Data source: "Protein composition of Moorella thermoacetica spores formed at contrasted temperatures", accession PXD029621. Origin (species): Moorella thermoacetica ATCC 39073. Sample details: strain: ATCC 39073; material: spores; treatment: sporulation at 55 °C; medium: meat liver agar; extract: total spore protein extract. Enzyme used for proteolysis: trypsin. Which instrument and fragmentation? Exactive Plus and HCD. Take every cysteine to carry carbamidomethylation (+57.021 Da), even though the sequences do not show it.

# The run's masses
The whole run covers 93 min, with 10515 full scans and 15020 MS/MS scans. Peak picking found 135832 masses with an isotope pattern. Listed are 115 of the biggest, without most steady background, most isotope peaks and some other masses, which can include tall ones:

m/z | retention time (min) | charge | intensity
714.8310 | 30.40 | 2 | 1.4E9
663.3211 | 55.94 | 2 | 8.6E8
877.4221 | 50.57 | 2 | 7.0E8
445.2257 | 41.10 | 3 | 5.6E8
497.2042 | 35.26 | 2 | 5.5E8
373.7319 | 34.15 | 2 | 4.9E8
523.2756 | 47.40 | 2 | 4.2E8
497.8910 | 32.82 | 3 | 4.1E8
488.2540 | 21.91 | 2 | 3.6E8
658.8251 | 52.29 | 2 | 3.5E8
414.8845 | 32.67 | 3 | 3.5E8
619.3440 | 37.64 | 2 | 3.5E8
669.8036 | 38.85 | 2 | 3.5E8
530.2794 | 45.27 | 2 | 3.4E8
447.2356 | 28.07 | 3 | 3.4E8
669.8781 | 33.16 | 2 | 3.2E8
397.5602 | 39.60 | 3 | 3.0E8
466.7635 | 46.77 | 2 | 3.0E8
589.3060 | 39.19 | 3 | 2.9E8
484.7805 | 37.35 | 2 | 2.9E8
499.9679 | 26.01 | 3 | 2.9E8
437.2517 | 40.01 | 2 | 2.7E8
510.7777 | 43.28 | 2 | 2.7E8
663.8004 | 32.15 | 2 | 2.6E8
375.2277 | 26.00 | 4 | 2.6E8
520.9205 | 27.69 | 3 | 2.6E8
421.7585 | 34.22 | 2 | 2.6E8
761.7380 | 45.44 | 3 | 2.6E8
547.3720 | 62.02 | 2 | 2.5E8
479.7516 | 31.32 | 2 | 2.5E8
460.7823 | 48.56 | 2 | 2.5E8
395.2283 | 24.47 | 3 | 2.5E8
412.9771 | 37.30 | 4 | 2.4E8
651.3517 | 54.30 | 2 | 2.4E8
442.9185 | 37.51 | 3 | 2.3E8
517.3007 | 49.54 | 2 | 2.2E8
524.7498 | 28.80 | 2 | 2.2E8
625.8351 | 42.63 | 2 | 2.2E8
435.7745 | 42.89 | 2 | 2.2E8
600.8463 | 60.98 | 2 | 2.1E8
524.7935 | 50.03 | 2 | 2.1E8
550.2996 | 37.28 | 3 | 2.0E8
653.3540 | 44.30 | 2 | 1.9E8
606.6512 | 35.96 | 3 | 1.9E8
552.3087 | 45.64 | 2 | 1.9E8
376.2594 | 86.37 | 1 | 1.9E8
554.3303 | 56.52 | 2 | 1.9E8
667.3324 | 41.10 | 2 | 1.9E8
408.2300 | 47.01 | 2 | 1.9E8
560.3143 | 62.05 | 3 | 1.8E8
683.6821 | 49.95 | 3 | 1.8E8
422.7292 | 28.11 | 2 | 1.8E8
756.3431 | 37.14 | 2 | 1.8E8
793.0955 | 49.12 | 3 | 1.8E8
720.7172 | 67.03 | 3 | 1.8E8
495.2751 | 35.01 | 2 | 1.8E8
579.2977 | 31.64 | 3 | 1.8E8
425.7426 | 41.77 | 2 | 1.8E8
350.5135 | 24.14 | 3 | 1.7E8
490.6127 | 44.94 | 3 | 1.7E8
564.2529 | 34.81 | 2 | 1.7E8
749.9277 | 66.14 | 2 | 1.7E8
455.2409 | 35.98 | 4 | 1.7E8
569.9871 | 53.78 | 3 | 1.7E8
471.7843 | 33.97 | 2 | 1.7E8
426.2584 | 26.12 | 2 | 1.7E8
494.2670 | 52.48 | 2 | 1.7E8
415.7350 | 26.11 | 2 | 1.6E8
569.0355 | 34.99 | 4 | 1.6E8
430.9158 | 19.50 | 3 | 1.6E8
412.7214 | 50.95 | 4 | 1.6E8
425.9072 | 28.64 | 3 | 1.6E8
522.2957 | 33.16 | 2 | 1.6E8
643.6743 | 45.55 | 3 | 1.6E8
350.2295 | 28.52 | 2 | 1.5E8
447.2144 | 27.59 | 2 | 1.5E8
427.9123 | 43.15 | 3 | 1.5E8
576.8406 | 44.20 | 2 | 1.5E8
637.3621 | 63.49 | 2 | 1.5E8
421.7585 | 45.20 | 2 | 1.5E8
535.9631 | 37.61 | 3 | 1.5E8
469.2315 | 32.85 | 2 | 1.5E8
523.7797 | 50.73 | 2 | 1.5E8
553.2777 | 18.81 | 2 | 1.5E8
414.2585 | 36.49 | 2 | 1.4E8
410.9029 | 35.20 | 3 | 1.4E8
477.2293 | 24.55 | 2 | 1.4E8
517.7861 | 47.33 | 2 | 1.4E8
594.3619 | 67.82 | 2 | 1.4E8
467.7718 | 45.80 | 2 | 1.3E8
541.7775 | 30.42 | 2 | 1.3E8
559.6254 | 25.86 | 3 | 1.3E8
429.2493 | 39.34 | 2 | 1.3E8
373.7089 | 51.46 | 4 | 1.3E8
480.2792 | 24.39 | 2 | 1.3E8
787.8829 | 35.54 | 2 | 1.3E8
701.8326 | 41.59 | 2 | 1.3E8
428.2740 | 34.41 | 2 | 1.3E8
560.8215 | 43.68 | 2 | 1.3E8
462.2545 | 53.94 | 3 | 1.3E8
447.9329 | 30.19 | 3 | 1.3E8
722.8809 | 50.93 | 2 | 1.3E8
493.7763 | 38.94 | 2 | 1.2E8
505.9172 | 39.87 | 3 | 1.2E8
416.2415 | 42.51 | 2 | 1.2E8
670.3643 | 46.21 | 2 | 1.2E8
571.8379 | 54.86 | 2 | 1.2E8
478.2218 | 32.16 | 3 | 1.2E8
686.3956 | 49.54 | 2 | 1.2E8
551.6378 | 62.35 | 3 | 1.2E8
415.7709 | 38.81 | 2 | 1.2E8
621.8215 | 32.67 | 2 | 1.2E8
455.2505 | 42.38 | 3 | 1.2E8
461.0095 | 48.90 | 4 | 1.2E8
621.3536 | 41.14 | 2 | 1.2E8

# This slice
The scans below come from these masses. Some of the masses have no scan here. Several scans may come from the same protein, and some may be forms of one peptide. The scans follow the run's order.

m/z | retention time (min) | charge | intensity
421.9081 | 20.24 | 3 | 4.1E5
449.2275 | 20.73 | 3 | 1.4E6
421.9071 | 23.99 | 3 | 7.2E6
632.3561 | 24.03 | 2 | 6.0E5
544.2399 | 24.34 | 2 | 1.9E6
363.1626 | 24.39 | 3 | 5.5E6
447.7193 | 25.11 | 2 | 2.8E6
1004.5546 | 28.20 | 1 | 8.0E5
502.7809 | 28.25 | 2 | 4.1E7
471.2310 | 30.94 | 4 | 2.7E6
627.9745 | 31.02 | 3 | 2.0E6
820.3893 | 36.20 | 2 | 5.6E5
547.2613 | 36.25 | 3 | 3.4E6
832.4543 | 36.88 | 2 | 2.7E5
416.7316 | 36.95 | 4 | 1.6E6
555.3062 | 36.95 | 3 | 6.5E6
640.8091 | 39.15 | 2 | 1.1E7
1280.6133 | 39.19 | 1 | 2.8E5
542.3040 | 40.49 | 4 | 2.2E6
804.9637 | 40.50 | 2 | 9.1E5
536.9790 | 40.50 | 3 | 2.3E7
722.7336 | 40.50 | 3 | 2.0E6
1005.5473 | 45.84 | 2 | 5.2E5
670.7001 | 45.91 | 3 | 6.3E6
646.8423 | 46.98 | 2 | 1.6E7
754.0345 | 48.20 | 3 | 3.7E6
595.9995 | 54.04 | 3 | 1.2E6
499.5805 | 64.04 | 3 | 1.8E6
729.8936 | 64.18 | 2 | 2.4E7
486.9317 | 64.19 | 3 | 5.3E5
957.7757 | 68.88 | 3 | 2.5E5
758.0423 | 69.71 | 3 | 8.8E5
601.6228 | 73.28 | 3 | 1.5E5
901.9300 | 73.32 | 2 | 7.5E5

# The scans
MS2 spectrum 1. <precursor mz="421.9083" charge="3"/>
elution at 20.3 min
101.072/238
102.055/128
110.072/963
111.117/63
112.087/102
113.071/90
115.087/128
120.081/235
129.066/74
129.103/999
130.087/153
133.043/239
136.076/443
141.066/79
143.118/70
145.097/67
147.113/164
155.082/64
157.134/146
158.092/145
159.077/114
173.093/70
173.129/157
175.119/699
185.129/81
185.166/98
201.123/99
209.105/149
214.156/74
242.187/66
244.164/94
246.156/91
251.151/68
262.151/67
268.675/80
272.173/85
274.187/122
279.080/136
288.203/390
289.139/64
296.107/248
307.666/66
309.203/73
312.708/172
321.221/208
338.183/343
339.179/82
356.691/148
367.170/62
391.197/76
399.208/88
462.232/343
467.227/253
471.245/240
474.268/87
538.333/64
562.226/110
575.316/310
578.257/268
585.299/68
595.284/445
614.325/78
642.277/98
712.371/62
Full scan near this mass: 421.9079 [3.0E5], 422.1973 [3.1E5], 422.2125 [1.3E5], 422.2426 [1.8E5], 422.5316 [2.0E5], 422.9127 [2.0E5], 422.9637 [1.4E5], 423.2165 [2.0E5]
Rank 1: KIKDAIQEYR [near certain, 99%]
Assignments: [(101.07, "immonium Q"), (102.06, "immonium E"), (112.09, "immonium R-NH3"), (136.08, "immonium Y"), (158.09, "y(1)-NH3"), (175.12, "y(1)"), (242.19, "b(2)"), (289.14, "y(4)-H2O++"), (338.18, "y(2)"), (467.23, "y(3)"), (538.33, "b(5)-H2O"), (578.26, "y(4)-NH3"), (595.28, "y(4)")]
Another precursor seems to contribute: CYTGAHLASER, 3+, precursor 422.20. Ions: y(3) 391.20, y(4) 462.23, y(5) 575.32, y(6) 712.37

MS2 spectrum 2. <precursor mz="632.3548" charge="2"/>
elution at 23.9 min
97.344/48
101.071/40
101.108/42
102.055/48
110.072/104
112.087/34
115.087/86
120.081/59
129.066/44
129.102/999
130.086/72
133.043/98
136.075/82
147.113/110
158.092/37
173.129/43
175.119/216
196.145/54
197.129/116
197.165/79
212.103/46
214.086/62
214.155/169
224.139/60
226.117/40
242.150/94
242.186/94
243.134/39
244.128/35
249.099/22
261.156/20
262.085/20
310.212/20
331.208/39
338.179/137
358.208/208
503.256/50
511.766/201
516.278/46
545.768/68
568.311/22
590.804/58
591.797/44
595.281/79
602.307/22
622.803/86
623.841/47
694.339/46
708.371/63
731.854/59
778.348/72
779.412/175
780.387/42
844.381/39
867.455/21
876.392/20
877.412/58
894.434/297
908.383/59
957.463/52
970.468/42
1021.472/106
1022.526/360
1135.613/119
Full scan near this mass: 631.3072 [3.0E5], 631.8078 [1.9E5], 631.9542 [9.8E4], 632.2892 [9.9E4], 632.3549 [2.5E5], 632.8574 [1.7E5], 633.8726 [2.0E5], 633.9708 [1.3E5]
Same neutral mass as scan 1, at another charge, but 4 min later. Shared peaks include scan 1's b(2), y(1), y(2) and y(4).
Rank 1: KIKDAIQEYR [near certain, 99%]
Assignments: [(101.07, "immonium Q"), (101.11, "a(1)"), (102.06, "immonium E"), (112.09, "immonium R-NH3"), (136.08, "immonium Y"), (158.09, "y(1)-NH3"), (175.12, "y(1)"), (242.19, "b(2)"), (338.18, "y(2)"), (503.26, "y(8)-NH3++"), (511.77, "y(8)++"), (568.31, "y(9)++"), (595.28, "y(4)"), (623.84, "prec-NH3++"), (708.37, "y(5)"), (779.41, "y(6)"), (877.41, "y(7)-NH3"), (894.43, "y(7)"), (1022.53, "y(8)"), (1135.61, "y(9)")]

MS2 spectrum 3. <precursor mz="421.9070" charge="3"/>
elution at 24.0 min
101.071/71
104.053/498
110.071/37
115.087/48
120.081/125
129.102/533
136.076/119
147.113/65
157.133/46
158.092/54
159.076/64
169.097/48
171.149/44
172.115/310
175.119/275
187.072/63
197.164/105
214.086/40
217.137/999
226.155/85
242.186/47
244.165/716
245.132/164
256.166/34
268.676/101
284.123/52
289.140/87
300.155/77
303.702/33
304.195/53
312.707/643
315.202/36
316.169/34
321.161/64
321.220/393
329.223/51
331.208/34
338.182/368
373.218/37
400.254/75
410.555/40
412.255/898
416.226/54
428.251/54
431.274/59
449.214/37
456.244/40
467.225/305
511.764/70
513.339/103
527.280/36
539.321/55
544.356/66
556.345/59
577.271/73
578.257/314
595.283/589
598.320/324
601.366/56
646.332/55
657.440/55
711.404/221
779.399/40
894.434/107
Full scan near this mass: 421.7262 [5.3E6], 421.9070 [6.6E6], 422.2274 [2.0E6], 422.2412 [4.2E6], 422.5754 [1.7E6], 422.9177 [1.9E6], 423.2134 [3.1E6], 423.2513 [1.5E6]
Same precursor as scan 1, but 4 min later. Recurring here: that scan's b(2), y(1), y(2), y(3) and y(4).
Rank 1: KIKDAIQEYR [near certain, 99%]
Assignments: [(101.07, "immonium Q"), (136.08, "immonium Y"), (158.09, "y(1)-NH3"), (175.12, "y(1)"), (242.19, "b(2)"), (289.14, "y(4)-H2O++"), (300.16, "int. DAI"), (338.18, "y(2)"), (428.25, "int. IKDA"), (449.21, "y(3)-H2O"), (467.23, "y(3)"), (511.76, "y(8)++"), (539.32, "b(5)-NH3"), (556.35, "b(5)"), (577.27, "y(4)-H2O"), (578.26, "y(4)-NH3"), (595.28, "y(4)"), (779.40, "y(6)"), (894.43, "y(7)")]

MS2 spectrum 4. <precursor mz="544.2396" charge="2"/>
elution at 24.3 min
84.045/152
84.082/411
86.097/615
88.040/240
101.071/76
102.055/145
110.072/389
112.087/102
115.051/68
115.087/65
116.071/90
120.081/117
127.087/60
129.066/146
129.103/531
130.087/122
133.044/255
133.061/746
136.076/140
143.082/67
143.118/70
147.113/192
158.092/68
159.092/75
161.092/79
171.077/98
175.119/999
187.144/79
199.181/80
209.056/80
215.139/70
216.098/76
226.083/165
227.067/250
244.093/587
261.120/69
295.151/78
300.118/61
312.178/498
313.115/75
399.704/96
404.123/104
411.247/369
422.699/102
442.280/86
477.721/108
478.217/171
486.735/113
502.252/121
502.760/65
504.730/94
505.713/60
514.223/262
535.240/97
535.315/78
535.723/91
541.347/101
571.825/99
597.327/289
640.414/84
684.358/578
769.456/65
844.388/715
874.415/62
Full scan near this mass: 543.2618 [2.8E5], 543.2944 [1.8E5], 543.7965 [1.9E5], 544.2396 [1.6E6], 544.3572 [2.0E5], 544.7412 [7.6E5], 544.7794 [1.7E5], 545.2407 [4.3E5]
Rank 1: DQCSWVHR [near certain, 99%]
Assignments: [(84.05, "immonium Q-NH3"), (88.04, "a(1)"), (101.07, "immonium Q"), (110.07, "immonium H"), (112.09, "immonium R-NH3"), (133.04, "immonium C(cam)"), (158.09, "y(1)-NH3"), (159.09, "immonium W"), (175.12, "y(1)"), (216.10, "a(2)"), (226.08, "b(2)-H2O"), (227.07, "b(2)-NH3"), (244.09, "b(2)"), (295.15, "y(2)-NH3"), (312.18, "y(2)"), (404.12, "b(3)"), (411.25, "y(3)"), (422.70, "y(6)++"), (477.72, "y(7)-H2O++"), (478.22, "y(7)-NH3++"), (535.24, "prec-H2O++"), (535.72, "prec-NH3++"), (597.33, "y(4)"), (684.36, "y(5)"), (844.39, "y(6)")]

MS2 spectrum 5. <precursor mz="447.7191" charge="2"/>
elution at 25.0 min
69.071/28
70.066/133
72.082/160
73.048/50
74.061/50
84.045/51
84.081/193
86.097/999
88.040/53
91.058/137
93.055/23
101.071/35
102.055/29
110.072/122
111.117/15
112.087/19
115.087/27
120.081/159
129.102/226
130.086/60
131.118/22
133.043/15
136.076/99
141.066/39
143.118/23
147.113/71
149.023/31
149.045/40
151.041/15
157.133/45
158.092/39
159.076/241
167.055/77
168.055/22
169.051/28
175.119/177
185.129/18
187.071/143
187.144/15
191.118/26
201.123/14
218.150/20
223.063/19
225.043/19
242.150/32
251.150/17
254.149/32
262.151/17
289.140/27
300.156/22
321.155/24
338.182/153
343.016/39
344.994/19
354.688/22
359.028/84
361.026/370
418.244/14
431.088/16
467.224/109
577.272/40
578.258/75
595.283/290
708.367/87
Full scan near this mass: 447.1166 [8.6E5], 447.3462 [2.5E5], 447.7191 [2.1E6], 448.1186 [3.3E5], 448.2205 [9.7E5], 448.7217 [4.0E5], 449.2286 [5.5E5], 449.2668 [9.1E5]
Relative to scan 2, the neutral mass is about 369.27 Da lighter. The peaks in common include that scan's y(1), y(2), y(4) and y(5).
Rank 1: DAIQEYR [near certain, 99%]
Assignments: [(84.05, "immonium E-H2O"), (86.10, "immonium L/I"), (88.04, "a(1)"), (101.07, "immonium Q"), (102.06, "immonium E"), (112.09, "immonium R-NH3"), (136.08, "immonium Y"), (157.13, "int. AI-CO"), (158.09, "y(1)-NH3"), (159.08, "a(2)"), (175.12, "y(1)"), (185.13, "int. AI"), (187.07, "b(2)"), (242.15, "int. IQ"), (289.14, "y(4)-H2O++"), (300.16, "b(3)"), (321.16, "y(2)-NH3"), (338.18, "y(2)"), (354.69, "y(5)++"), (467.22, "y(3)"), (577.27, "y(4)-H2O"), (578.26, "y(4)-NH3"), (595.28, "y(4)"), (708.37, "y(5)")]

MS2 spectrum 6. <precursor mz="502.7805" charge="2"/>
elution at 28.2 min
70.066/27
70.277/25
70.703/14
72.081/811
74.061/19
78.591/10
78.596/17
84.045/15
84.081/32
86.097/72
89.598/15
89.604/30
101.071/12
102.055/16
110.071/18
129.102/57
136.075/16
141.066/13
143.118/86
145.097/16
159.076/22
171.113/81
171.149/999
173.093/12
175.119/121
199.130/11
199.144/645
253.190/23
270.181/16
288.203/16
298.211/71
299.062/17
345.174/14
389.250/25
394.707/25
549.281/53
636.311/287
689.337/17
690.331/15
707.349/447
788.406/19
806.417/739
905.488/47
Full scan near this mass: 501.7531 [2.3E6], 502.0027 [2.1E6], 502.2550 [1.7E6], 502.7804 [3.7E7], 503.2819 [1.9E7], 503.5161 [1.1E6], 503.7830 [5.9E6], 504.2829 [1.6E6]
Rank 1: VVVASCTIR [near certain, 99%]
Assignments: [(72.08, "immonium V"), (74.06, "immonium T"), (86.10, "immonium L/I"), (141.07, "int. AS-H2O"), (143.12, "int. VA-CO"), (159.08, "int. AS"), (171.11, "int. VA"), (171.15, "a(2)"), (175.12, "y(1)"), (199.14, "b(2)"), (270.18, "int. VVA"), (288.20, "y(2)"), (298.21, "b(3)"), (345.17, "y(6)-H2O++"), (389.25, "y(3)"), (394.71, "y(7)-H2O++"), (549.28, "y(4)"), (636.31, "y(5)"), (689.34, "y(6)-H2O"), (707.35, "y(6)"), (788.41, "y(7)-H2O"), (806.42, "y(7)"), (905.49, "y(8)")]

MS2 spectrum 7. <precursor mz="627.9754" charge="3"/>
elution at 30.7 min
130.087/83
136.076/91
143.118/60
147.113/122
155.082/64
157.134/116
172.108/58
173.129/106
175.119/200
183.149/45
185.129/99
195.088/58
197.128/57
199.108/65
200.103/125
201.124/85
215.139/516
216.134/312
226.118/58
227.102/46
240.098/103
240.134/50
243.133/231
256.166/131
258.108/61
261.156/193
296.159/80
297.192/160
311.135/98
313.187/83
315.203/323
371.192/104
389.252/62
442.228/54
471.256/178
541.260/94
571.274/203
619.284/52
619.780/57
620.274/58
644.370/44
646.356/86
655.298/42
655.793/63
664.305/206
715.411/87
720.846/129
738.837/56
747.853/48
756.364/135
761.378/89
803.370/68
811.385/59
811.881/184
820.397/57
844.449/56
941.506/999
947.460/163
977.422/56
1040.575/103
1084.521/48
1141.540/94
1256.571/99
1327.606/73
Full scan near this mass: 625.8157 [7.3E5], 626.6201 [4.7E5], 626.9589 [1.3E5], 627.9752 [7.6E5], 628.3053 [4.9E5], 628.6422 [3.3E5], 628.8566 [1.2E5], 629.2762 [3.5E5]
Rank 1: LEQALADGHWDQEKNK [near certain, 99%]
Assignments: [(130.09, "y(1)-NH3"), (147.11, "y(1)"), (157.13, "int. AL-CO"), (172.11, "int. QA-CO"), (185.13, "int. AL"), (195.09, "int. GH"), (200.10, "int. QA"), (215.14, "a(2)"), (240.10, "int. EQ-H2O"), (243.13, "b(2)"), (256.17, "int. ALA"), (258.11, "int. EQ"), (261.16, "y(2)"), (313.19, "int. QAL"), (371.19, "b(3)"), (389.25, "y(3)"), (442.23, "b(4)"), (571.27, "y(9)++"), (619.78, "y(10)-H2O++"), (620.27, "y(10)-NH3++"), (646.36, "y(5)"), (655.30, "y(11)-H2O++"), (655.79, "y(11)-NH3++"), (664.31, "y(11)++"), (720.85, "y(12)++"), (747.85, "y(13)-NH3++"), (756.36, "y(13)++"), (761.38, "y(6)"), (811.39, "b(14)++"), (811.88, "y(14)-NH3++"), (820.40, "y(14)++"), (947.46, "y(7)"), (1084.52, "y(8)"), (1141.54, "y(9)"), (1256.57, "y(10)"), (1327.61, "y(11)")]
Another precursor seems to contribute: SKVPEAGEVLAR, 2+, precursor 628.36. Ions: y(1) 175.12, b(2) 216.13, b(3) 315.20, y(6) 644.37, y(7) 715.41, y(8) 844.45, y(9) 941.51, y(10) 1040.58

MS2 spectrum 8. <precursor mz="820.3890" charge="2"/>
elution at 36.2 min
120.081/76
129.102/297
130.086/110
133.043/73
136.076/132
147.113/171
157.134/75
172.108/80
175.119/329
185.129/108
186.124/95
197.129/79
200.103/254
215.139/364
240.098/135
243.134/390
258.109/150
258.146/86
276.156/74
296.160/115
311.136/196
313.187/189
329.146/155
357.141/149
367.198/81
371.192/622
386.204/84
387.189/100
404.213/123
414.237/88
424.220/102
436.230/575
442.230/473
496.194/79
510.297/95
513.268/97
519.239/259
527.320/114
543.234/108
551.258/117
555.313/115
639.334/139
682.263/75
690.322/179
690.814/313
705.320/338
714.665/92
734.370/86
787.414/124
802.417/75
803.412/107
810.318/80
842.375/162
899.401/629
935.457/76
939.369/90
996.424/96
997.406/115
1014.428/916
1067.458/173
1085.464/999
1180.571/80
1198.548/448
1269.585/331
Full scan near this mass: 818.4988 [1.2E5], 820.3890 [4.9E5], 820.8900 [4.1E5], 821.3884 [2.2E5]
Compared with scan 7, this peptide measures about 242.14 Da lighter. Recurring here: scan 7's b(2), b(3), b(4) and y(1). Shifted by that mass: scan 7's y(5) to 404.21 (y(3) here), y(6) to 519.24 (y(4) here), y(7) to 705.32 (y(5) here), y(8) to 842.38 (y(6) here), y(9) to 899.40 (y(7) here).
Rank 1: LEQALADGHWDQEK [near certain, 99%]
Assignments: [(129.10, "y(1)-H2O"), (130.09, "y(1)-NH3"), (147.11, "y(1)"), (157.13, "int. AL-CO"), (172.11, "int. QA-CO"), (185.13, "int. AL"), (200.10, "int. QA"), (215.14, "a(2)"), (240.10, "int. EQ-H2O"), (243.13, "b(2)"), (258.11, "int. EQ"), (258.15, "y(2)-H2O"), (276.16, "y(2)"), (311.14, "int. EQA-H2O"), (313.19, "int. QAL"), (329.15, "int. EQA"), (371.19, "b(3)"), (386.20, "y(3)-H2O"), (387.19, "y(3)-NH3"), (404.21, "y(3)"), (414.24, "a(4)"), (424.22, "b(4)-H2O"), (442.23, "b(4)"), (496.19, "int. DGHW"), (519.24, "y(4)"), (527.32, "a(5)"), (543.23, "y(9)++"), (555.31, "b(5)"), (690.32, "y(12)-H2O++"), (690.81, "y(12)-NH3++"), (705.32, "y(5)"), (842.38, "y(6)"), (899.40, "y(7)"), (935.46, "b(9)"), (996.42, "y(8)-H2O"), (997.41, "y(8)-NH3"), (1014.43, "y(8)"), (1067.46, "y(9)-H2O"), (1085.46, "y(9)"), (1198.55, "y(10)"), (1269.59, "y(11)")]

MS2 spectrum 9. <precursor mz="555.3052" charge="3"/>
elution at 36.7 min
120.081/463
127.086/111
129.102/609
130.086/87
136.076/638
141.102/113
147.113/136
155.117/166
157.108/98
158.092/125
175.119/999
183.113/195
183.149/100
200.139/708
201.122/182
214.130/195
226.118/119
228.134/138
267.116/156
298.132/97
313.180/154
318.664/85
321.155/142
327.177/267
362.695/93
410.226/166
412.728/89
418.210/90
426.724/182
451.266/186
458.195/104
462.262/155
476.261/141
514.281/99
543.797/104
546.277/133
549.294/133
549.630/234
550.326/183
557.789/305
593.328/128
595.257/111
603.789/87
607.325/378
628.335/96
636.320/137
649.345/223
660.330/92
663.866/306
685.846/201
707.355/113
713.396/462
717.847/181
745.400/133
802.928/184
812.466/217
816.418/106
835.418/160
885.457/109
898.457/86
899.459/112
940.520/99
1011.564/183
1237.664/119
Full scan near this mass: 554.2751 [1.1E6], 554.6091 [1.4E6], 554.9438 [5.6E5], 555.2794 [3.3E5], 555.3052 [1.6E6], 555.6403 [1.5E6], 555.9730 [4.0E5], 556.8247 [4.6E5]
Rank 1: RRNPEAQVYVLYR [near certain, 99%]
Assignments: [(136.08, "immonium Y"), (157.11, "b(2)++"), (158.09, "y(1)-NH3"), (175.12, "y(1)"), (200.14, "int. QV-CO"), (214.13, "b(3)++"), (228.13, "int. QV"), (318.66, "b(5)-NH3++"), (321.16, "y(2)-NH3"), (327.18, "b(5)++"), (362.70, "b(6)++"), (410.23, "b(3)-NH3"), (418.21, "b(7)-NH3++"), (426.72, "b(7)++"), (451.27, "y(3)"), (476.26, "b(8)++"), (549.63, "prec-NH3+++"), (557.79, "b(9)++"), (607.33, "b(10)++"), (636.32, "b(5)-NH3"), (663.87, "b(11)++"), (707.36, "b(6)-NH3"), (713.40, "y(5)"), (745.40, "b(12)++"), (812.47, "y(6)"), (835.42, "b(7)-NH3"), (940.52, "y(7)"), (1011.56, "y(8)"), (1237.66, "y(10)")]

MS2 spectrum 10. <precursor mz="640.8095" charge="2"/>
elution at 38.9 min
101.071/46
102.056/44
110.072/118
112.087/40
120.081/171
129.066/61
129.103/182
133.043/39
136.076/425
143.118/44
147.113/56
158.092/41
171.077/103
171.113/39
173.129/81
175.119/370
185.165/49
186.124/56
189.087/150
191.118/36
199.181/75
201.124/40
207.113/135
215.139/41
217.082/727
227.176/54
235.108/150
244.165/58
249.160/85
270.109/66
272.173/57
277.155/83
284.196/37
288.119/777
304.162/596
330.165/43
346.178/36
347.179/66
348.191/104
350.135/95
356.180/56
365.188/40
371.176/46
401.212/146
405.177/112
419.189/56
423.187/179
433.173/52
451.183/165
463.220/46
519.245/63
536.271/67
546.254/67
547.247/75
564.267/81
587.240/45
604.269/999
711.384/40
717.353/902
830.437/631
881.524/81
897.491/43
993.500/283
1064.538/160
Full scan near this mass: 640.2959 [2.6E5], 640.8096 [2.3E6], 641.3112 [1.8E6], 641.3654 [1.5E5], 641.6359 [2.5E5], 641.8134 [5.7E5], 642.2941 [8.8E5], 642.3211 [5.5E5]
Rank 1: TDAYLLGQDER [near certain, 99%]
Assignments: [(101.07, "immonium Q"), (102.06, "immonium E"), (112.09, "immonium R-NH3"), (136.08, "immonium Y"), (143.12, "int. LG-CO"), (158.09, "y(1)-NH3"), (171.11, "int. LG"), (175.12, "y(1)"), (189.09, "a(2)"), (199.18, "int. LL-CO"), (207.11, "int. AY-CO"), (217.08, "b(2)"), (227.18, "int. LL"), (235.11, "int. AY"), (249.16, "int. YL-CO"), (270.11, "b(3)-H2O"), (277.16, "int. YL"), (284.20, "int. LLG"), (288.12, "b(3)"), (304.16, "y(2)"), (348.19, "int. AYL"), (350.14, "int. DAY"), (419.19, "y(3)"), (423.19, "a(4)"), (433.17, "b(4)-H2O"), (451.18, "b(4)"), (463.22, "int. DAYL"), (536.27, "a(5)"), (546.25, "b(5)-H2O"), (547.25, "y(4)"), (564.27, "b(5)"), (587.24, "y(5)-NH3"), (604.27, "y(5)"), (717.35, "y(6)"), (830.44, "y(7)"), (993.50, "y(8)"), (1064.54, "y(9)")]

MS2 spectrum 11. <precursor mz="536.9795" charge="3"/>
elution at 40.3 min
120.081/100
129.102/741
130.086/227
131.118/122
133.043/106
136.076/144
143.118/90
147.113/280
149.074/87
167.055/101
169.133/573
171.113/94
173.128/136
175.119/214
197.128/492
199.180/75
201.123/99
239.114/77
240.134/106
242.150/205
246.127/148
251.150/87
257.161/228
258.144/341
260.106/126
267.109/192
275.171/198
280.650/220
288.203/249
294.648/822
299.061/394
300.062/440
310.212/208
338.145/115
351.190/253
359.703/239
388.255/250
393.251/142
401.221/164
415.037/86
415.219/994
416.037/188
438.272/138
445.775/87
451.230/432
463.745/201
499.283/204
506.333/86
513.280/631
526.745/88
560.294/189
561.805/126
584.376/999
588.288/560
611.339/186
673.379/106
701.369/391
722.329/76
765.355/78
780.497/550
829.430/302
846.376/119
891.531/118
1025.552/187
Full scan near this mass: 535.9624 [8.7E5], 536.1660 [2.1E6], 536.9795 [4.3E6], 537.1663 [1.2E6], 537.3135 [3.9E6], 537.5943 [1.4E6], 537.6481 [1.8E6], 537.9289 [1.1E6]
Rank 1: HEALHLQPVPVIQK [near certain, 99%]
Assignments: [(129.10, "y(1)-H2O"), (130.09, "y(1)-NH3"), (147.11, "y(1)"), (169.13, "int. PV-CO"), (197.13, "int. PV"), (239.11, "a(2)"), (242.15, "int. LQ"), (251.15, "int. LH"), (257.16, "y(2)-H2O"), (258.14, "y(2)-NH3"), (267.11, "b(2)"), (275.17, "y(2)"), (294.65, "b(5)++"), (310.21, "int. PVI"), (338.15, "b(3)"), (351.19, "b(6)++"), (388.26, "y(3)"), (393.25, "int. PVPV"), (415.22, "b(7)++"), (438.27, "int. LQPV"), (451.23, "b(4)"), (463.75, "b(8)++"), (506.33, "int. PVPVI"), (513.28, "b(9)++"), (560.29, "a(5)"), (561.81, "b(10)++"), (584.38, "y(5)"), (588.29, "b(5)"), (611.34, "b(11)++"), (673.38, "a(6)"), (701.37, "b(6)"), (780.50, "y(7)"), (829.43, "b(7)"), (891.53, "y(8)-NH3"), (1025.55, "b(9)")]

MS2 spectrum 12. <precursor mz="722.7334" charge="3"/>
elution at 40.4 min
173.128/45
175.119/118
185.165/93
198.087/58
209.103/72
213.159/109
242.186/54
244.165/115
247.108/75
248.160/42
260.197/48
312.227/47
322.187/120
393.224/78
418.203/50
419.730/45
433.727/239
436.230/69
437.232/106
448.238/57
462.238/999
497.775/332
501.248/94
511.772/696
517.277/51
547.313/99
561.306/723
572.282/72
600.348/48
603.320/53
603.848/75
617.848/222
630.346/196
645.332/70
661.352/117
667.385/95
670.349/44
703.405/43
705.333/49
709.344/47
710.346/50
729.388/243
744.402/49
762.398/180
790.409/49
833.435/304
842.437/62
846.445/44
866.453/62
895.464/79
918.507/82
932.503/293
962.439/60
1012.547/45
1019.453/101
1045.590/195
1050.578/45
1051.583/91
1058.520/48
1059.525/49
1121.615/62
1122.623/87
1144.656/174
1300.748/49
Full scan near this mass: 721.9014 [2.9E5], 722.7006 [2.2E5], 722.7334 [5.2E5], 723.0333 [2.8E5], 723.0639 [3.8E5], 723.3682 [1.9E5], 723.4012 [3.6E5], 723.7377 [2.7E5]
Rank 1: RTQTLEHGVVIVATGSQEIK [near certain, 99%]
Assignments: [(185.17, "int. VI-CO"), (213.16, "int. VI"), (242.19, "y(2)-H2O"), (260.20, "y(2)"), (312.23, "int. VVI"), (393.22, "int. HGVV"), (433.73, "b(7)++"), (462.24, "b(8)++"), (511.77, "b(9)++"), (561.31, "b(10)++"), (600.35, "b(5)"), (617.85, "b(11)++"), (661.35, "y(6)"), (667.39, "b(12)++"), (729.39, "b(6)"), (762.40, "y(7)"), (833.44, "y(8)"), (866.45, "b(7)"), (932.50, "y(9)"), (1045.59, "y(10)"), (1121.62, "b(10)"), (1144.66, "y(11)"), (1300.75, "y(13)")]

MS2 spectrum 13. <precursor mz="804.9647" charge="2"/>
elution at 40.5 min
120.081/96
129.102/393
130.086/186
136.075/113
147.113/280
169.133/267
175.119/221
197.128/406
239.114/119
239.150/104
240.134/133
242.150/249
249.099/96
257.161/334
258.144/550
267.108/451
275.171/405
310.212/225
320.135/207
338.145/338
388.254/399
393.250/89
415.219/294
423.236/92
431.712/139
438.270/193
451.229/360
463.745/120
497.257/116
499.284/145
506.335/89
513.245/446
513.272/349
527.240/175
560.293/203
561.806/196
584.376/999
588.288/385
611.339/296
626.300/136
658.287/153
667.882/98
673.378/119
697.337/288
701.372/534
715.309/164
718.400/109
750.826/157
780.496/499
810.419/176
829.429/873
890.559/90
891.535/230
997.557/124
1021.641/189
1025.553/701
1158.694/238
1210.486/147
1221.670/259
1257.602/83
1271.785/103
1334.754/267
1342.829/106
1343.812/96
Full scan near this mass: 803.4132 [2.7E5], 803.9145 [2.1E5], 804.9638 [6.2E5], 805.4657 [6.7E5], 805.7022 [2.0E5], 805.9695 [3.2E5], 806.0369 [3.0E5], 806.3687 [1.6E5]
The same neutral mass as scan 11, in a different charge state and at about the same time. Shared peaks include that scan's b(9), b(10)++, b(11)++, y(1), y(2), y(3), y(5) and y(7).
Rank 1: HEALHLQPVPVIQK [near certain, 99%]
Assignments: [(129.10, "y(1)-H2O"), (130.09, "y(1)-NH3"), (147.11, "y(1)"), (169.13, "int. PV-CO"), (197.13, "int. PV"), (239.11, "a(2)"), (242.15, "int. LQ"), (249.10, "b(2)-H2O"), (257.16, "y(2)-H2O"), (258.14, "y(2)-NH3"), (267.11, "b(2)"), (275.17, "y(2)"), (310.21, "int. PVI"), (320.14, "b(3)-H2O"), (338.15, "b(3)"), (388.25, "y(3)"), (393.25, "int. PVPV"), (415.22, "b(7)++"), (423.24, "a(4)"), (438.27, "int. LQPV"), (451.23, "b(4)"), (463.75, "b(8)++"), (506.34, "int. PVPVI"), (560.29, "a(5)"), (561.81, "b(10)++"), (584.38, "y(5)"), (588.29, "b(5)"), (611.34, "b(11)++"), (667.88, "b(12)++"), (673.38, "a(6)"), (701.37, "b(6)"), (780.50, "y(7)"), (829.43, "b(7)"), (891.54, "y(8)-NH3"), (997.56, "a(9)"), (1021.64, "y(9)"), (1025.55, "b(9)"), (1158.69, "y(10)"), (1221.67, "b(11)"), (1271.79, "y(11)"), (1334.75, "b(12)"), (1342.83, "y(12)")]

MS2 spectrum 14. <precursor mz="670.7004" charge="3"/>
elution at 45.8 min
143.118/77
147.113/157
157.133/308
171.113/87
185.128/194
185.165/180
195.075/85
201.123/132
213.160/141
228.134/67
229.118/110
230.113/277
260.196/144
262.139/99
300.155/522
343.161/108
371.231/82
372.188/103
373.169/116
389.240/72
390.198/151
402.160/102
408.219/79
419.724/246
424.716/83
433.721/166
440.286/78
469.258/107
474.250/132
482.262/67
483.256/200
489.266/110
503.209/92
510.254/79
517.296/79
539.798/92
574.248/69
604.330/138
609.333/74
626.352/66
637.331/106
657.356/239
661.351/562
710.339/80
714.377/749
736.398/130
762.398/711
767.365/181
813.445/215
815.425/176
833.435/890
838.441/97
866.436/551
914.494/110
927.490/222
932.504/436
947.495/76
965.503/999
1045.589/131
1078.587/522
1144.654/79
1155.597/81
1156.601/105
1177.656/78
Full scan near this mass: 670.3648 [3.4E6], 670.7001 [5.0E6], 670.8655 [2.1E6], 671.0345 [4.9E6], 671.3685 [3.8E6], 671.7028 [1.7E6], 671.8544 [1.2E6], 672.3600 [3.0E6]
Compared with scan 12, this peptide measures about 156.10 Da lighter. Recurring here: scan 12's y(2), y(6), y(7), y(8), y(9), y(10) and y(11). Moved by the same mass, divided by the ion's charge: that scan's b(7) to 710.34 (b(6) here), b(9)++ to 433.72 (b(8)++ here), b(10) to 965.50 (b(9) here), b(10)++ to 483.26 (b(9)++ here), b(11)++ to 539.80 (b(10)++ here).
Rank 1: TQTLEHGVVIVATGSQEIK [near certain, 99%]
Assignments: [(143.12, "int. VA-CO"), (147.11, "y(1)"), (171.11, "int. VA"), (185.17, "int. VI-CO"), (213.16, "int. VI"), (230.11, "b(2)"), (260.20, "y(2)"), (371.23, "y(3)-H2O"), (389.24, "y(3)"), (402.16, "int. GSQE"), (408.22, "y(8)-H2O++"), (424.72, "b(8)-H2O++"), (433.72, "b(8)++"), (474.25, "b(9)-H2O++"), (483.26, "b(9)++"), (517.30, "y(4)"), (539.80, "b(10)++"), (604.33, "y(5)"), (661.35, "y(6)"), (710.34, "b(6)"), (762.40, "y(7)"), (767.37, "b(7)"), (815.43, "y(8)-H2O"), (833.44, "y(8)"), (838.44, "a(8)"), (866.44, "b(8)"), (914.49, "y(9)-H2O"), (932.50, "y(9)"), (947.50, "b(9)-H2O"), (965.50, "b(9)"), (1045.59, "y(10)"), (1078.59, "b(10)"), (1144.65, "y(11)"), (1177.66, "b(11)")]

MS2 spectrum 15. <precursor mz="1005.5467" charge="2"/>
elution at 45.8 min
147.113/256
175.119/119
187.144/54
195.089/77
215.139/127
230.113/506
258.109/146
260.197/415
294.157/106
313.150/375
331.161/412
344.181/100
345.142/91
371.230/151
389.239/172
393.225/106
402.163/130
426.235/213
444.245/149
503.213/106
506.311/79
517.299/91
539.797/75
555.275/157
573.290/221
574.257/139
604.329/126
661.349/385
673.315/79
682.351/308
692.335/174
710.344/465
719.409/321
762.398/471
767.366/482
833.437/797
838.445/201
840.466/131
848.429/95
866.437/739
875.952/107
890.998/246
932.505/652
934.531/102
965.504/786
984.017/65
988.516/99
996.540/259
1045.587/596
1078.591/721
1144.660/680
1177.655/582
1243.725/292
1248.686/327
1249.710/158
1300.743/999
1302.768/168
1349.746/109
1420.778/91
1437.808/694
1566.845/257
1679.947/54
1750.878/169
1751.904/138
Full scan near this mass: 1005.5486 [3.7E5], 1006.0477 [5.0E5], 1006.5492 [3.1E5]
Same neutral mass as scan 14, at another charge and at about the same time. Shared peaks include scan 14's y(4), y(5), y(6), y(7), y(8), y(9), y(10) and y(11).
Rank 1: TQTLEHGVVIVATGSQEIK [near certain, 99%]
Assignments: [(147.11, "y(1)"), (187.14, "int. TL-CO"), (195.09, "int. HG"), (215.14, "int. TL"), (230.11, "b(2)"), (258.11, "int. QE"), (260.20, "y(2)"), (294.16, "int. HGV"), (313.15, "b(3)-H2O"), (331.16, "b(3)"), (344.18, "int. TLE"), (345.14, "int. SQE"), (371.23, "y(3)-H2O"), (389.24, "y(3)"), (393.23, "int. HGVV"), (402.16, "int. GSQE"), (426.24, "b(4)-H2O"), (444.25, "b(4)"), (517.30, "y(4)"), (539.80, "b(10)++"), (555.28, "b(5)-H2O"), (573.29, "b(5)"), (604.33, "y(5)"), (661.35, "y(6)"), (682.35, "a(6)"), (692.34, "b(6)-H2O"), (710.34, "b(6)"), (719.41, "y(14)++"), (762.40, "y(7)"), (767.37, "b(7)"), (833.44, "y(8)"), (838.45, "a(8)"), (840.47, "y(16)++"), (848.43, "b(8)-H2O"), (866.44, "b(8)"), (875.95, "b(17)++"), (891.00, "y(17)++"), (932.51, "y(9)"), (965.50, "b(9)"), (996.54, "prec-H2O++"), (1045.59, "y(10)"), (1078.59, "b(10)"), (1144.66, "y(11)"), (1177.66, "b(11)"), (1243.73, "y(12)"), (1248.69, "b(12)"), (1300.74, "y(13)"), (1349.75, "b(13)"), (1420.78, "y(14)-NH3"), (1437.81, "y(14)"), (1566.85, "y(15)"), (1679.95, "y(16)"), (1750.88, "b(17)")]

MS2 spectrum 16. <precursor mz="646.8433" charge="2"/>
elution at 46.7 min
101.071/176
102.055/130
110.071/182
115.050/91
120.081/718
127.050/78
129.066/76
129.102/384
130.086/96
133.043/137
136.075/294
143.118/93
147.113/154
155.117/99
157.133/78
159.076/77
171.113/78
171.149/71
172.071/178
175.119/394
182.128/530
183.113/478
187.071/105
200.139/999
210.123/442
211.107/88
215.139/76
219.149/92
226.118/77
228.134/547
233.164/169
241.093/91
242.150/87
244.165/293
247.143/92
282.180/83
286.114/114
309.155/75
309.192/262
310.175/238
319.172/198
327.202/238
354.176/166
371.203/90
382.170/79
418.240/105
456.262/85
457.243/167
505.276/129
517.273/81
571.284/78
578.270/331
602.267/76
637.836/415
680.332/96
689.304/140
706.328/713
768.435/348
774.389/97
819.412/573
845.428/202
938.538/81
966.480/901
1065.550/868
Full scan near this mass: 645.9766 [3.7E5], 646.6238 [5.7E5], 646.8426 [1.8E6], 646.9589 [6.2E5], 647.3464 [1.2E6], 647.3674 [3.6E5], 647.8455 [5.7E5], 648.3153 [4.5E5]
Rank 1: QVVFIQCVGSR [near certain, 99%]
Assignments: [(101.07, "a(1)"), (120.08, "immonium F"), (133.04, "immonium C(cam)"), (175.12, "y(1)"), (200.14, "a(2)"), (210.12, "b(2)-H2O"), (211.11, "b(2)-NH3"), (219.15, "int. VF-CO"), (228.13, "b(2)"), (242.15, "int. IQ"), (247.14, "int. VF"), (309.19, "b(3)-H2O"), (310.18, "b(3)-NH3"), (319.17, "y(3)"), (327.20, "b(3)"), (418.24, "y(4)"), (456.26, "b(4)-H2O"), (457.24, "b(4)-NH3"), (578.27, "y(5)"), (637.84, "prec-H2O++"), (689.30, "y(6)-NH3"), (706.33, "y(6)"), (819.41, "y(7)"), (966.48, "y(8)"), (1065.55, "y(9)")]

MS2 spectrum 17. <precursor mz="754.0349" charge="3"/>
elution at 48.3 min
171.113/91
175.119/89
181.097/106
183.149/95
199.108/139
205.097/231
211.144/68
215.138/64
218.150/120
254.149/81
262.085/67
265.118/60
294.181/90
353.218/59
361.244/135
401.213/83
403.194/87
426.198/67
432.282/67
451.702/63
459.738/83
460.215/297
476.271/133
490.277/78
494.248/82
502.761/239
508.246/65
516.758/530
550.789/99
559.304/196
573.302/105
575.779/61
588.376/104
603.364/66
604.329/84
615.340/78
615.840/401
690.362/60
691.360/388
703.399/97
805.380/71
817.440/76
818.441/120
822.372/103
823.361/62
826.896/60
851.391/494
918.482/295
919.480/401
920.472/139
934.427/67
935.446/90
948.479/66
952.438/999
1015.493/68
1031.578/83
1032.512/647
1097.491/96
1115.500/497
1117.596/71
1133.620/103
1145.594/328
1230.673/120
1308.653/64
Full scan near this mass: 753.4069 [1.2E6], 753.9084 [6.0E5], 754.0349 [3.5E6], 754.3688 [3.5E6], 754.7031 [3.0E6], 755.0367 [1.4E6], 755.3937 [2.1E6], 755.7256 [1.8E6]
Rank 1: LPGVVHAEDNLYTCSQDTLK [near certain, 99%]
Assignments: [(183.15, "a(2)"), (211.14, "b(2)"), (215.14, "int. TL"), (254.15, "int. PGV"), (262.09, "int. TC"), (265.12, "int. YT"), (353.22, "int. PGVV"), (361.24, "y(3)"), (426.20, "y(7)++"), (459.74, "b(9)++"), (476.27, "y(4)"), (490.28, "int. PGVVH"), (508.25, "b(10)-NH3++"), (516.76, "b(10)++"), (573.30, "b(11)++"), (603.36, "b(6)"), (604.33, "y(5)"), (691.36, "y(6)"), (851.39, "y(7)"), (934.43, "y(8)-H2O"), (952.44, "y(8)"), (1032.51, "b(10)"), (1097.49, "y(9)-H2O"), (1115.50, "y(9)"), (1117.60, "a(11)"), (1145.59, "b(11)"), (1308.65, "b(12)")]

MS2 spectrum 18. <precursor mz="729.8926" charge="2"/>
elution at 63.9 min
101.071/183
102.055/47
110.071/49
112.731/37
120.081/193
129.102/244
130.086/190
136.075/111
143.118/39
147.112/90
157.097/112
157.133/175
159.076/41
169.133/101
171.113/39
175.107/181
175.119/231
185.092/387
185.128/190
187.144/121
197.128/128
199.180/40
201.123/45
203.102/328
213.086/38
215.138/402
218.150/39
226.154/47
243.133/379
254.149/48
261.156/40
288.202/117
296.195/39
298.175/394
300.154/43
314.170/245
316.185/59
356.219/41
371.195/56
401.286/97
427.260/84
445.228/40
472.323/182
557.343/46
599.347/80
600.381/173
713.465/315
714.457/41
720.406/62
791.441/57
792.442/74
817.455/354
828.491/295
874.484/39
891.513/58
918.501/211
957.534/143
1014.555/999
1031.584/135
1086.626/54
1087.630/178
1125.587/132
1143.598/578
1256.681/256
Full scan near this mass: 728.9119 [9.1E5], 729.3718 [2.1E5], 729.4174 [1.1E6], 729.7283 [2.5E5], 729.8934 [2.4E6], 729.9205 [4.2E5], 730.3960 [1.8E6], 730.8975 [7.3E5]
Rank 1: TTLEGEDLQALLR [near certain, 99%]
Assignments: [(101.07, "immonium Q"), (102.06, "immonium E"), (157.13, "int. AL-CO"), (175.11, "a(2)"), (175.12, "y(1)"), (185.09, "b(2)-H2O"), (185.13, "int. AL"), (187.14, "int. TL-CO"), (197.13, "int. TL-H2O"), (203.10, "b(2)"), (215.14, "int. TL"), (243.13, "int. LE"), (288.20, "y(2)"), (298.18, "b(3)-H2O"), (300.15, "int. LEG"), (316.19, "b(3)"), (401.29, "y(3)"), (445.23, "b(4)"), (472.32, "y(4)"), (600.38, "y(5)"), (713.47, "y(6)"), (828.49, "y(7)"), (957.53, "y(8)"), (1014.56, "y(9)"), (1125.59, "y(10)-H2O"), (1143.60, "y(10)"), (1256.68, "y(11)")]

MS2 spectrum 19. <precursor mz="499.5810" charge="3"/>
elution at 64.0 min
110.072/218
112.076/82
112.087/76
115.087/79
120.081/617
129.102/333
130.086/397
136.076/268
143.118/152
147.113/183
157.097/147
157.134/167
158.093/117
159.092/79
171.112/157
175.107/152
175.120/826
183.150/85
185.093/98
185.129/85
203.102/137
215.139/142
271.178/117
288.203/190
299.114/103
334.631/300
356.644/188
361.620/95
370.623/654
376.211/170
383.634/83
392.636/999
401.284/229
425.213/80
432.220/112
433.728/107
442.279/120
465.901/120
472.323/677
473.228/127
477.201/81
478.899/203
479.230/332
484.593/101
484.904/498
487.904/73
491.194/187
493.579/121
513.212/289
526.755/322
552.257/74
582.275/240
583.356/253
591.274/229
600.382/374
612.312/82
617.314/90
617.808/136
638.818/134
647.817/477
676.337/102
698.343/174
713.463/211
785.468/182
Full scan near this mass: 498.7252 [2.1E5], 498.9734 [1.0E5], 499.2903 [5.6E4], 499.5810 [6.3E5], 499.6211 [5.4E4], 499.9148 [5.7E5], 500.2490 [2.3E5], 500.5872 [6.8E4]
Against scan 18, the neutral mass is about 37.95 Da heavier. Shared peaks include scan 18's b(2), y(1), y(2), y(3), y(4), y(5) and y(6).
Rank 1: TTLEGEDLQALLR and a calcium ion in place of two protons (+37.947 Da), position not fixed by the fragments [very likely, 90%]
Assignments: [(112.09, "immonium R-NH3"), (158.09, "y(1)-NH3"), (175.11, "a(2)"), (175.12, "y(1)"), (185.09, "b(2)-H2O"), (203.10, "b(2)"), (271.18, "y(2)-NH3"), (288.20, "y(2)"), (401.28, "y(3)"), (425.21, "y(7)-NH3++"), (433.73, "y(7)++"), (465.90, "y(12)+++"), (472.32, "y(4)"), (493.58, "prec-H2O+++"), (526.76, "y(9)++"), (582.28, "y(10)-H2O++"), (583.36, "y(5)-NH3"), (591.27, "y(10)++"), (600.38, "y(5)"), (638.82, "y(11)-H2O++"), (647.82, "y(11)++"), (698.34, "y(12)++"), (713.46, "y(6)")]

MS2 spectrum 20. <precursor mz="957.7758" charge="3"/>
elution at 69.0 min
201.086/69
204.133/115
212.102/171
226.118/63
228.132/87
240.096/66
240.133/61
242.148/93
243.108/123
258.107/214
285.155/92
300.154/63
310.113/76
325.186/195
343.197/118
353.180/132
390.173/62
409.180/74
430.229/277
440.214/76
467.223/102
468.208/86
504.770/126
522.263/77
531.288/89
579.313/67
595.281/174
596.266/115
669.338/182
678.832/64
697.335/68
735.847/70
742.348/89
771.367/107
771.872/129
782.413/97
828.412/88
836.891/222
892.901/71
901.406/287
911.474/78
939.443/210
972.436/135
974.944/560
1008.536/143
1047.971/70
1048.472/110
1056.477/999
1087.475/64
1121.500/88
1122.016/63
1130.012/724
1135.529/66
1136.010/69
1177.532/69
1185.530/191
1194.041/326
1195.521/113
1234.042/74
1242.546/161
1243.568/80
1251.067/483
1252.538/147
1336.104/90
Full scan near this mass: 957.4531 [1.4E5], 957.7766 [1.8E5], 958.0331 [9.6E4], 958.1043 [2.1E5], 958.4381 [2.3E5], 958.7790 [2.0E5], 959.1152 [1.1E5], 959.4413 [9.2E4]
Rank 1: EAGLNQFYFEMANIRDQCSWVHR [near certain, 99%]
Assignments: [(201.09, "b(2)"), (228.13, "int. LN"), (240.10, "b(3)-H2O"), (242.15, "int. AGL"), (243.11, "int. NQ"), (258.11, "b(3)"), (285.16, "int. GLN"), (353.18, "b(4)-H2O"), (390.17, "int. NQF"), (467.22, "b(5)-H2O"), (468.21, "b(5)-NH3"), (579.31, "y(4)-H2O"), (595.28, "b(6)-H2O"), (596.27, "b(6)-NH3"), (678.83, "y(10)++"), (735.85, "y(11)++"), (742.35, "b(7)-H2O"), (771.37, "y(12)++"), (771.87, "y(12)++ M+1"), (836.89, "y(13)++"), (892.90, "y(14)-NH3++"), (901.41, "y(14)++"), (972.44, "y(7)"), (974.94, "y(15)++"), (1047.97, "y(16)-NH3++"), (1048.47, "y(16)-NH3++ M+1"), (1056.48, "y(16)++"), (1087.48, "y(8)"), (1121.50, "y(17)-NH3++"), (1130.01, "y(17)++"), (1185.53, "y(18)-NH3++"), (1194.04, "y(18)++"), (1242.55, "y(19)-NH3++"), (1243.57, "y(9)"), (1251.07, "y(19)++"), (1336.10, "y(21)++")]

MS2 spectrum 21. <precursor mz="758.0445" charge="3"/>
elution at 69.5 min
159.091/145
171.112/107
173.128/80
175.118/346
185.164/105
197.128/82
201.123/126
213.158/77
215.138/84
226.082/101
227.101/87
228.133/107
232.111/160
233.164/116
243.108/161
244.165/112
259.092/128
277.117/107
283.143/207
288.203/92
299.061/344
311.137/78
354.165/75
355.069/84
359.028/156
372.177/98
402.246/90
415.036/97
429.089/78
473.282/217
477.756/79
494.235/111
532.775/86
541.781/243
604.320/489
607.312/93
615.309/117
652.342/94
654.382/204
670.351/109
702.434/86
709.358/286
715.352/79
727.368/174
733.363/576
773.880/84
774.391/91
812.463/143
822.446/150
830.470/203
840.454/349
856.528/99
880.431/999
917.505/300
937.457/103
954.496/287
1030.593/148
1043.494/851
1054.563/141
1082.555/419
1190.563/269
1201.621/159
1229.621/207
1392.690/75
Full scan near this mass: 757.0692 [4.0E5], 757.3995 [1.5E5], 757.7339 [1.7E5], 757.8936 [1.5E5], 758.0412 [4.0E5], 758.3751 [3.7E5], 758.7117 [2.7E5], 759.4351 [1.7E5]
Rank 1: EALREAGLNQFYFEMANIR [near certain, 99%]
Assignments: [(171.11, "int. GL"), (175.12, "y(1)"), (228.13, "int. LN"), (243.11, "int. NQ"), (277.12, "int. FE"), (283.14, "int. FY-CO"), (288.20, "y(2)"), (311.14, "int. FY"), (402.25, "y(3)"), (473.28, "y(4)"), (477.76, "b(9)++"), (532.78, "b(10)-H2O++"), (541.78, "b(10)++"), (604.32, "y(5)"), (615.31, "b(11)++"), (652.34, "b(6)-H2O"), (670.35, "b(6)"), (709.36, "b(7)-H2O"), (715.35, "y(6)-H2O"), (727.37, "b(7)"), (733.36, "y(6)"), (812.46, "a(8)"), (822.45, "b(8)-H2O"), (840.45, "b(8)"), (880.43, "y(7)"), (954.50, "b(9)"), (1043.49, "y(8)"), (1054.56, "a(10)"), (1082.56, "b(10)"), (1190.56, "y(9)"), (1201.62, "a(11)"), (1229.62, "b(11)"), (1392.69, "b(12)")]

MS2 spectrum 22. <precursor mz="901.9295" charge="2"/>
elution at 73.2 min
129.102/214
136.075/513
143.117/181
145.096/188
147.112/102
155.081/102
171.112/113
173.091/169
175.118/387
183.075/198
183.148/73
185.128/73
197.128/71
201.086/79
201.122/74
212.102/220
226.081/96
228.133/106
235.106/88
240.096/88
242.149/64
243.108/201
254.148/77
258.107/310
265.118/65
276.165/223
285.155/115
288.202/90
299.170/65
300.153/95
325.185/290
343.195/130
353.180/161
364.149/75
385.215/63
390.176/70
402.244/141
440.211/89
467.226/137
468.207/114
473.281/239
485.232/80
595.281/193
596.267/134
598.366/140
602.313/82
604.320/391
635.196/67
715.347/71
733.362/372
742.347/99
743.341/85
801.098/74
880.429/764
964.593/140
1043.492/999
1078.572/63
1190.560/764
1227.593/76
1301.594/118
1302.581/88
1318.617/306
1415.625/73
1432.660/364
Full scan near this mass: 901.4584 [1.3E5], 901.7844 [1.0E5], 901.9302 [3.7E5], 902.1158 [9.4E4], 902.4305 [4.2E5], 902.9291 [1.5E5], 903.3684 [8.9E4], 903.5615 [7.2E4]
Relative to scan 21, this peptide measures about 469.27 Da lighter. Recurring here: scan 21's y(2), y(3), y(4), y(5), y(6), y(7), y(8) and y(9). Shifted by that mass: scan 21's b(6) to 201.09 (b(2) here), b(7) to 258.11 (b(3) here), b(9) to 485.23 (b(5) here).
Rank 1: EAGLNQFYFEMANIR [near certain, 99%]
Assignments: [(136.08, "immonium Y"), (143.12, "int. GL-CO"), (171.11, "int. GL"), (173.09, "a(2)"), (175.12, "y(1)"), (183.08, "b(2)-H2O"), (201.09, "b(2)"), (228.13, "int. LN"), (240.10, "b(3)-H2O"), (242.15, "int. AGL"), (243.11, "int. NQ"), (258.11, "b(3)"), (285.16, "int. GLN"), (288.20, "y(2)"), (299.17, "int. ANI"), (353.18, "b(4)-H2O"), (385.22, "y(3)-NH3"), (390.18, "int. NQF"), (402.24, "y(3)"), (467.23, "b(5)-H2O"), (468.21, "b(5)-NH3"), (473.28, "y(4)"), (485.23, "b(5)"), (595.28, "b(6)-H2O"), (596.27, "b(6)-NH3"), (604.32, "y(5)"), (715.35, "y(6)-H2O"), (733.36, "y(6)"), (742.35, "b(7)-H2O"), (880.43, "y(7)"), (1043.49, "y(8)"), (1190.56, "y(9)"), (1301.59, "y(10)-NH3"), (1318.62, "y(10)"), (1415.63, "y(11)-NH3"), (1432.66, "y(11)")]

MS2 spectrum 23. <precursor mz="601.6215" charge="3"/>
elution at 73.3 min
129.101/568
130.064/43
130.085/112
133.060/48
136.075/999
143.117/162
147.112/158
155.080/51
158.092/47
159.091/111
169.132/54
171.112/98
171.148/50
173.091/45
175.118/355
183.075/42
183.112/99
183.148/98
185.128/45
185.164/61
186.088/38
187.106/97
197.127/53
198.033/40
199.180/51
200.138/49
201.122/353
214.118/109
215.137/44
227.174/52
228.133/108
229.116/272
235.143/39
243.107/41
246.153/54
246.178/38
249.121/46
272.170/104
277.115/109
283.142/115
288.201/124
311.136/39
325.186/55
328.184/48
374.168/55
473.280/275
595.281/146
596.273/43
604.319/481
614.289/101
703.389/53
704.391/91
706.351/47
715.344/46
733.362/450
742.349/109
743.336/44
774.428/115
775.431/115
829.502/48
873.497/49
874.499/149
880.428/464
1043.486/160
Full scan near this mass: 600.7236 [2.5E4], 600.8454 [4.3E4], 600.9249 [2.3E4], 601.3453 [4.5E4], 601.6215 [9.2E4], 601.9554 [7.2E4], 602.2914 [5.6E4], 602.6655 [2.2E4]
Same neutral mass as scan 22, at another charge and at about the same time. Recurring here: that scan's y(1), y(2), y(4), y(5), y(6), y(7) and y(8).
Rank 1: EAGLNQFYFEMANIR [near certain, 99%]
Assignments: [(136.08, "immonium Y"), (143.12, "int. GL-CO"), (158.09, "y(1)-NH3"), (171.11, "int. GL"), (173.09, "a(2)"), (175.12, "y(1)"), (183.08, "b(2)-H2O"), (186.09, "int. AN"), (200.14, "int. LN-CO"), (228.13, "int. LN"), (243.11, "int. NQ"), (249.12, "int. FE-CO"), (277.12, "int. FE"), (283.14, "int. FY-CO"), (288.20, "y(2)"), (311.14, "int. FY"), (473.28, "y(4)"), (595.28, "b(6)-H2O"), (604.32, "y(5)"), (715.34, "y(6)-H2O"), (733.36, "y(6)"), (742.35, "b(7)-H2O"), (743.34, "b(7)-NH3"), (880.43, "y(7)"), (1043.49, "y(8)")]

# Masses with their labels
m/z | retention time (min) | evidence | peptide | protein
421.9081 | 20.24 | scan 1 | KIKDAIQEYR | 4Fe-4S ferredoxin, iron-sulfur binding protein (Q2RJ81)
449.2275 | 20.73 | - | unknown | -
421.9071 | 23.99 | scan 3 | KIKDAIQEYR | 4Fe-4S ferredoxin, iron-sulfur binding protein (Q2RJ81)
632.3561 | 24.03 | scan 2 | KIKDAIQEYR | 4Fe-4S ferredoxin, iron-sulfur binding protein (Q2RJ81)
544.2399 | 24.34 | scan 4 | DQCSWVHR | 4Fe-4S ferredoxin, iron-sulfur binding protein (Q2RJ81)
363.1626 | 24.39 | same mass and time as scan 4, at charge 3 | DQCSWVHR | 4Fe-4S ferredoxin, iron-sulfur binding protein (Q2RJ81)
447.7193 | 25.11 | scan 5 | DAIQEYR | 4Fe-4S ferredoxin, iron-sulfur binding protein (Q2RJ81)
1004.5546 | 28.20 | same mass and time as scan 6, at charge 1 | VVVASCTIR | 4Fe-4S ferredoxin, iron-sulfur binding protein (Q2RJ81)
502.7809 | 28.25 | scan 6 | VVVASCTIR | 4Fe-4S ferredoxin, iron-sulfur binding protein (Q2RJ81)
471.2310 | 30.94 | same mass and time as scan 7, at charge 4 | LEQALADGHWDQEKNK | 4Fe-4S ferredoxin, iron-sulfur binding protein (Q2RJ81)
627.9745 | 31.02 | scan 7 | LEQALADGHWDQEKNK | 4Fe-4S ferredoxin, iron-sulfur binding protein (Q2RJ81)
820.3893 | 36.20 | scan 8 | LEQALADGHWDQEK | 4Fe-4S ferredoxin, iron-sulfur binding protein (Q2RJ81)
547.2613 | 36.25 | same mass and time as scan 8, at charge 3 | LEQALADGHWDQEK | 4Fe-4S ferredoxin, iron-sulfur binding protein (Q2RJ81)
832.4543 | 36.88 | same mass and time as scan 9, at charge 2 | RRNPEAQVYVLYR | 4Fe-4S ferredoxin, iron-sulfur binding protein (Q2RJ81)
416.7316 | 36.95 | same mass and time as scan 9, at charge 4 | RRNPEAQVYVLYR | 4Fe-4S ferredoxin, iron-sulfur binding protein (Q2RJ81)
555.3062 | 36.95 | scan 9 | RRNPEAQVYVLYR | 4Fe-4S ferredoxin, iron-sulfur binding protein (Q2RJ81)
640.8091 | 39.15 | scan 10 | TDAYLLGQDER | 4Fe-4S ferredoxin, iron-sulfur binding protein (Q2RJ81)
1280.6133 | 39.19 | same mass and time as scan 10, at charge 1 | TDAYLLGQDER | 4Fe-4S ferredoxin, iron-sulfur binding protein (Q2RJ81)
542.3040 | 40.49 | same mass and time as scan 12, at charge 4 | RTQTLEHGVVIVATGSQEIK | 4Fe-4S ferredoxin, iron-sulfur binding protein (Q2RJ81)
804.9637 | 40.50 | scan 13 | HEALHLQPVPVIQK | 4Fe-4S ferredoxin, iron-sulfur binding protein (Q2RJ81)
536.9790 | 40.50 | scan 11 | HEALHLQPVPVIQK | 4Fe-4S ferredoxin, iron-sulfur binding protein (Q2RJ81)
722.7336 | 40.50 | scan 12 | RTQTLEHGVVIVATGSQEIK | 4Fe-4S ferredoxin, iron-sulfur binding protein (Q2RJ81)
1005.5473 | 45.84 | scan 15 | TQTLEHGVVIVATGSQEIK | 4Fe-4S ferredoxin, iron-sulfur binding protein (Q2RJ81)
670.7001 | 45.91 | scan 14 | TQTLEHGVVIVATGSQEIK | 4Fe-4S ferredoxin, iron-sulfur binding protein (Q2RJ81)
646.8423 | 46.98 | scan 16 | QVVFIQCVGSR | 4Fe-4S ferredoxin, iron-sulfur binding protein (Q2RJ81)
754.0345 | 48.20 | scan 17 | LPGVVHAEDNLYTCSQDTLK | 4Fe-4S ferredoxin, iron-sulfur binding protein (Q2RJ81)
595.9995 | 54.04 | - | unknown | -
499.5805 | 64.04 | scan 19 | TTLEGEDLQALLR and a calcium ion in place of two protons (+37.947 Da), position not fixed by the fragments | 4Fe-4S ferredoxin, iron-sulfur binding protein (Q2RJ81)
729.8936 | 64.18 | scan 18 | TTLEGEDLQALLR | 4Fe-4S ferredoxin, iron-sulfur binding protein (Q2RJ81)
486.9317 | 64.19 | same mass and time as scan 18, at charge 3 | TTLEGEDLQALLR | 4Fe-4S ferredoxin, iron-sulfur binding protein (Q2RJ81)
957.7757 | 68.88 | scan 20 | EAGLNQFYFEMANIRDQCSWVHR | 4Fe-4S ferredoxin, iron-sulfur binding protein (Q2RJ81)
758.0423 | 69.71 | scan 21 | EALREAGLNQFYFEMANIR | 4Fe-4S ferredoxin, iron-sulfur binding protein (Q2RJ81)
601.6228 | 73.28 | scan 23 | EAGLNQFYFEMANIR | 4Fe-4S ferredoxin, iron-sulfur binding protein (Q2RJ81)
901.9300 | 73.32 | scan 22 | EAGLNQFYFEMANIR | 4Fe-4S ferredoxin, iron-sulfur binding protein (Q2RJ81)

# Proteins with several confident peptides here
- Scans 1, 2, 3, 4, 5, 6, 7, 8, 9, 10, 11, 12, 13, 14, 15, 16, 17, 18, 19, 20, 21, 22 and 23: 17 peptides of 4Fe-4S ferredoxin, iron-sulfur binding protein (Moth_1194, Q2RJ81). These scans cover residues 954-983, 987-995, 1003-1029, 1053-1066, 1108-1120, 1166-1196, 1203-1229 and 1253-1265 of its 1487 residues.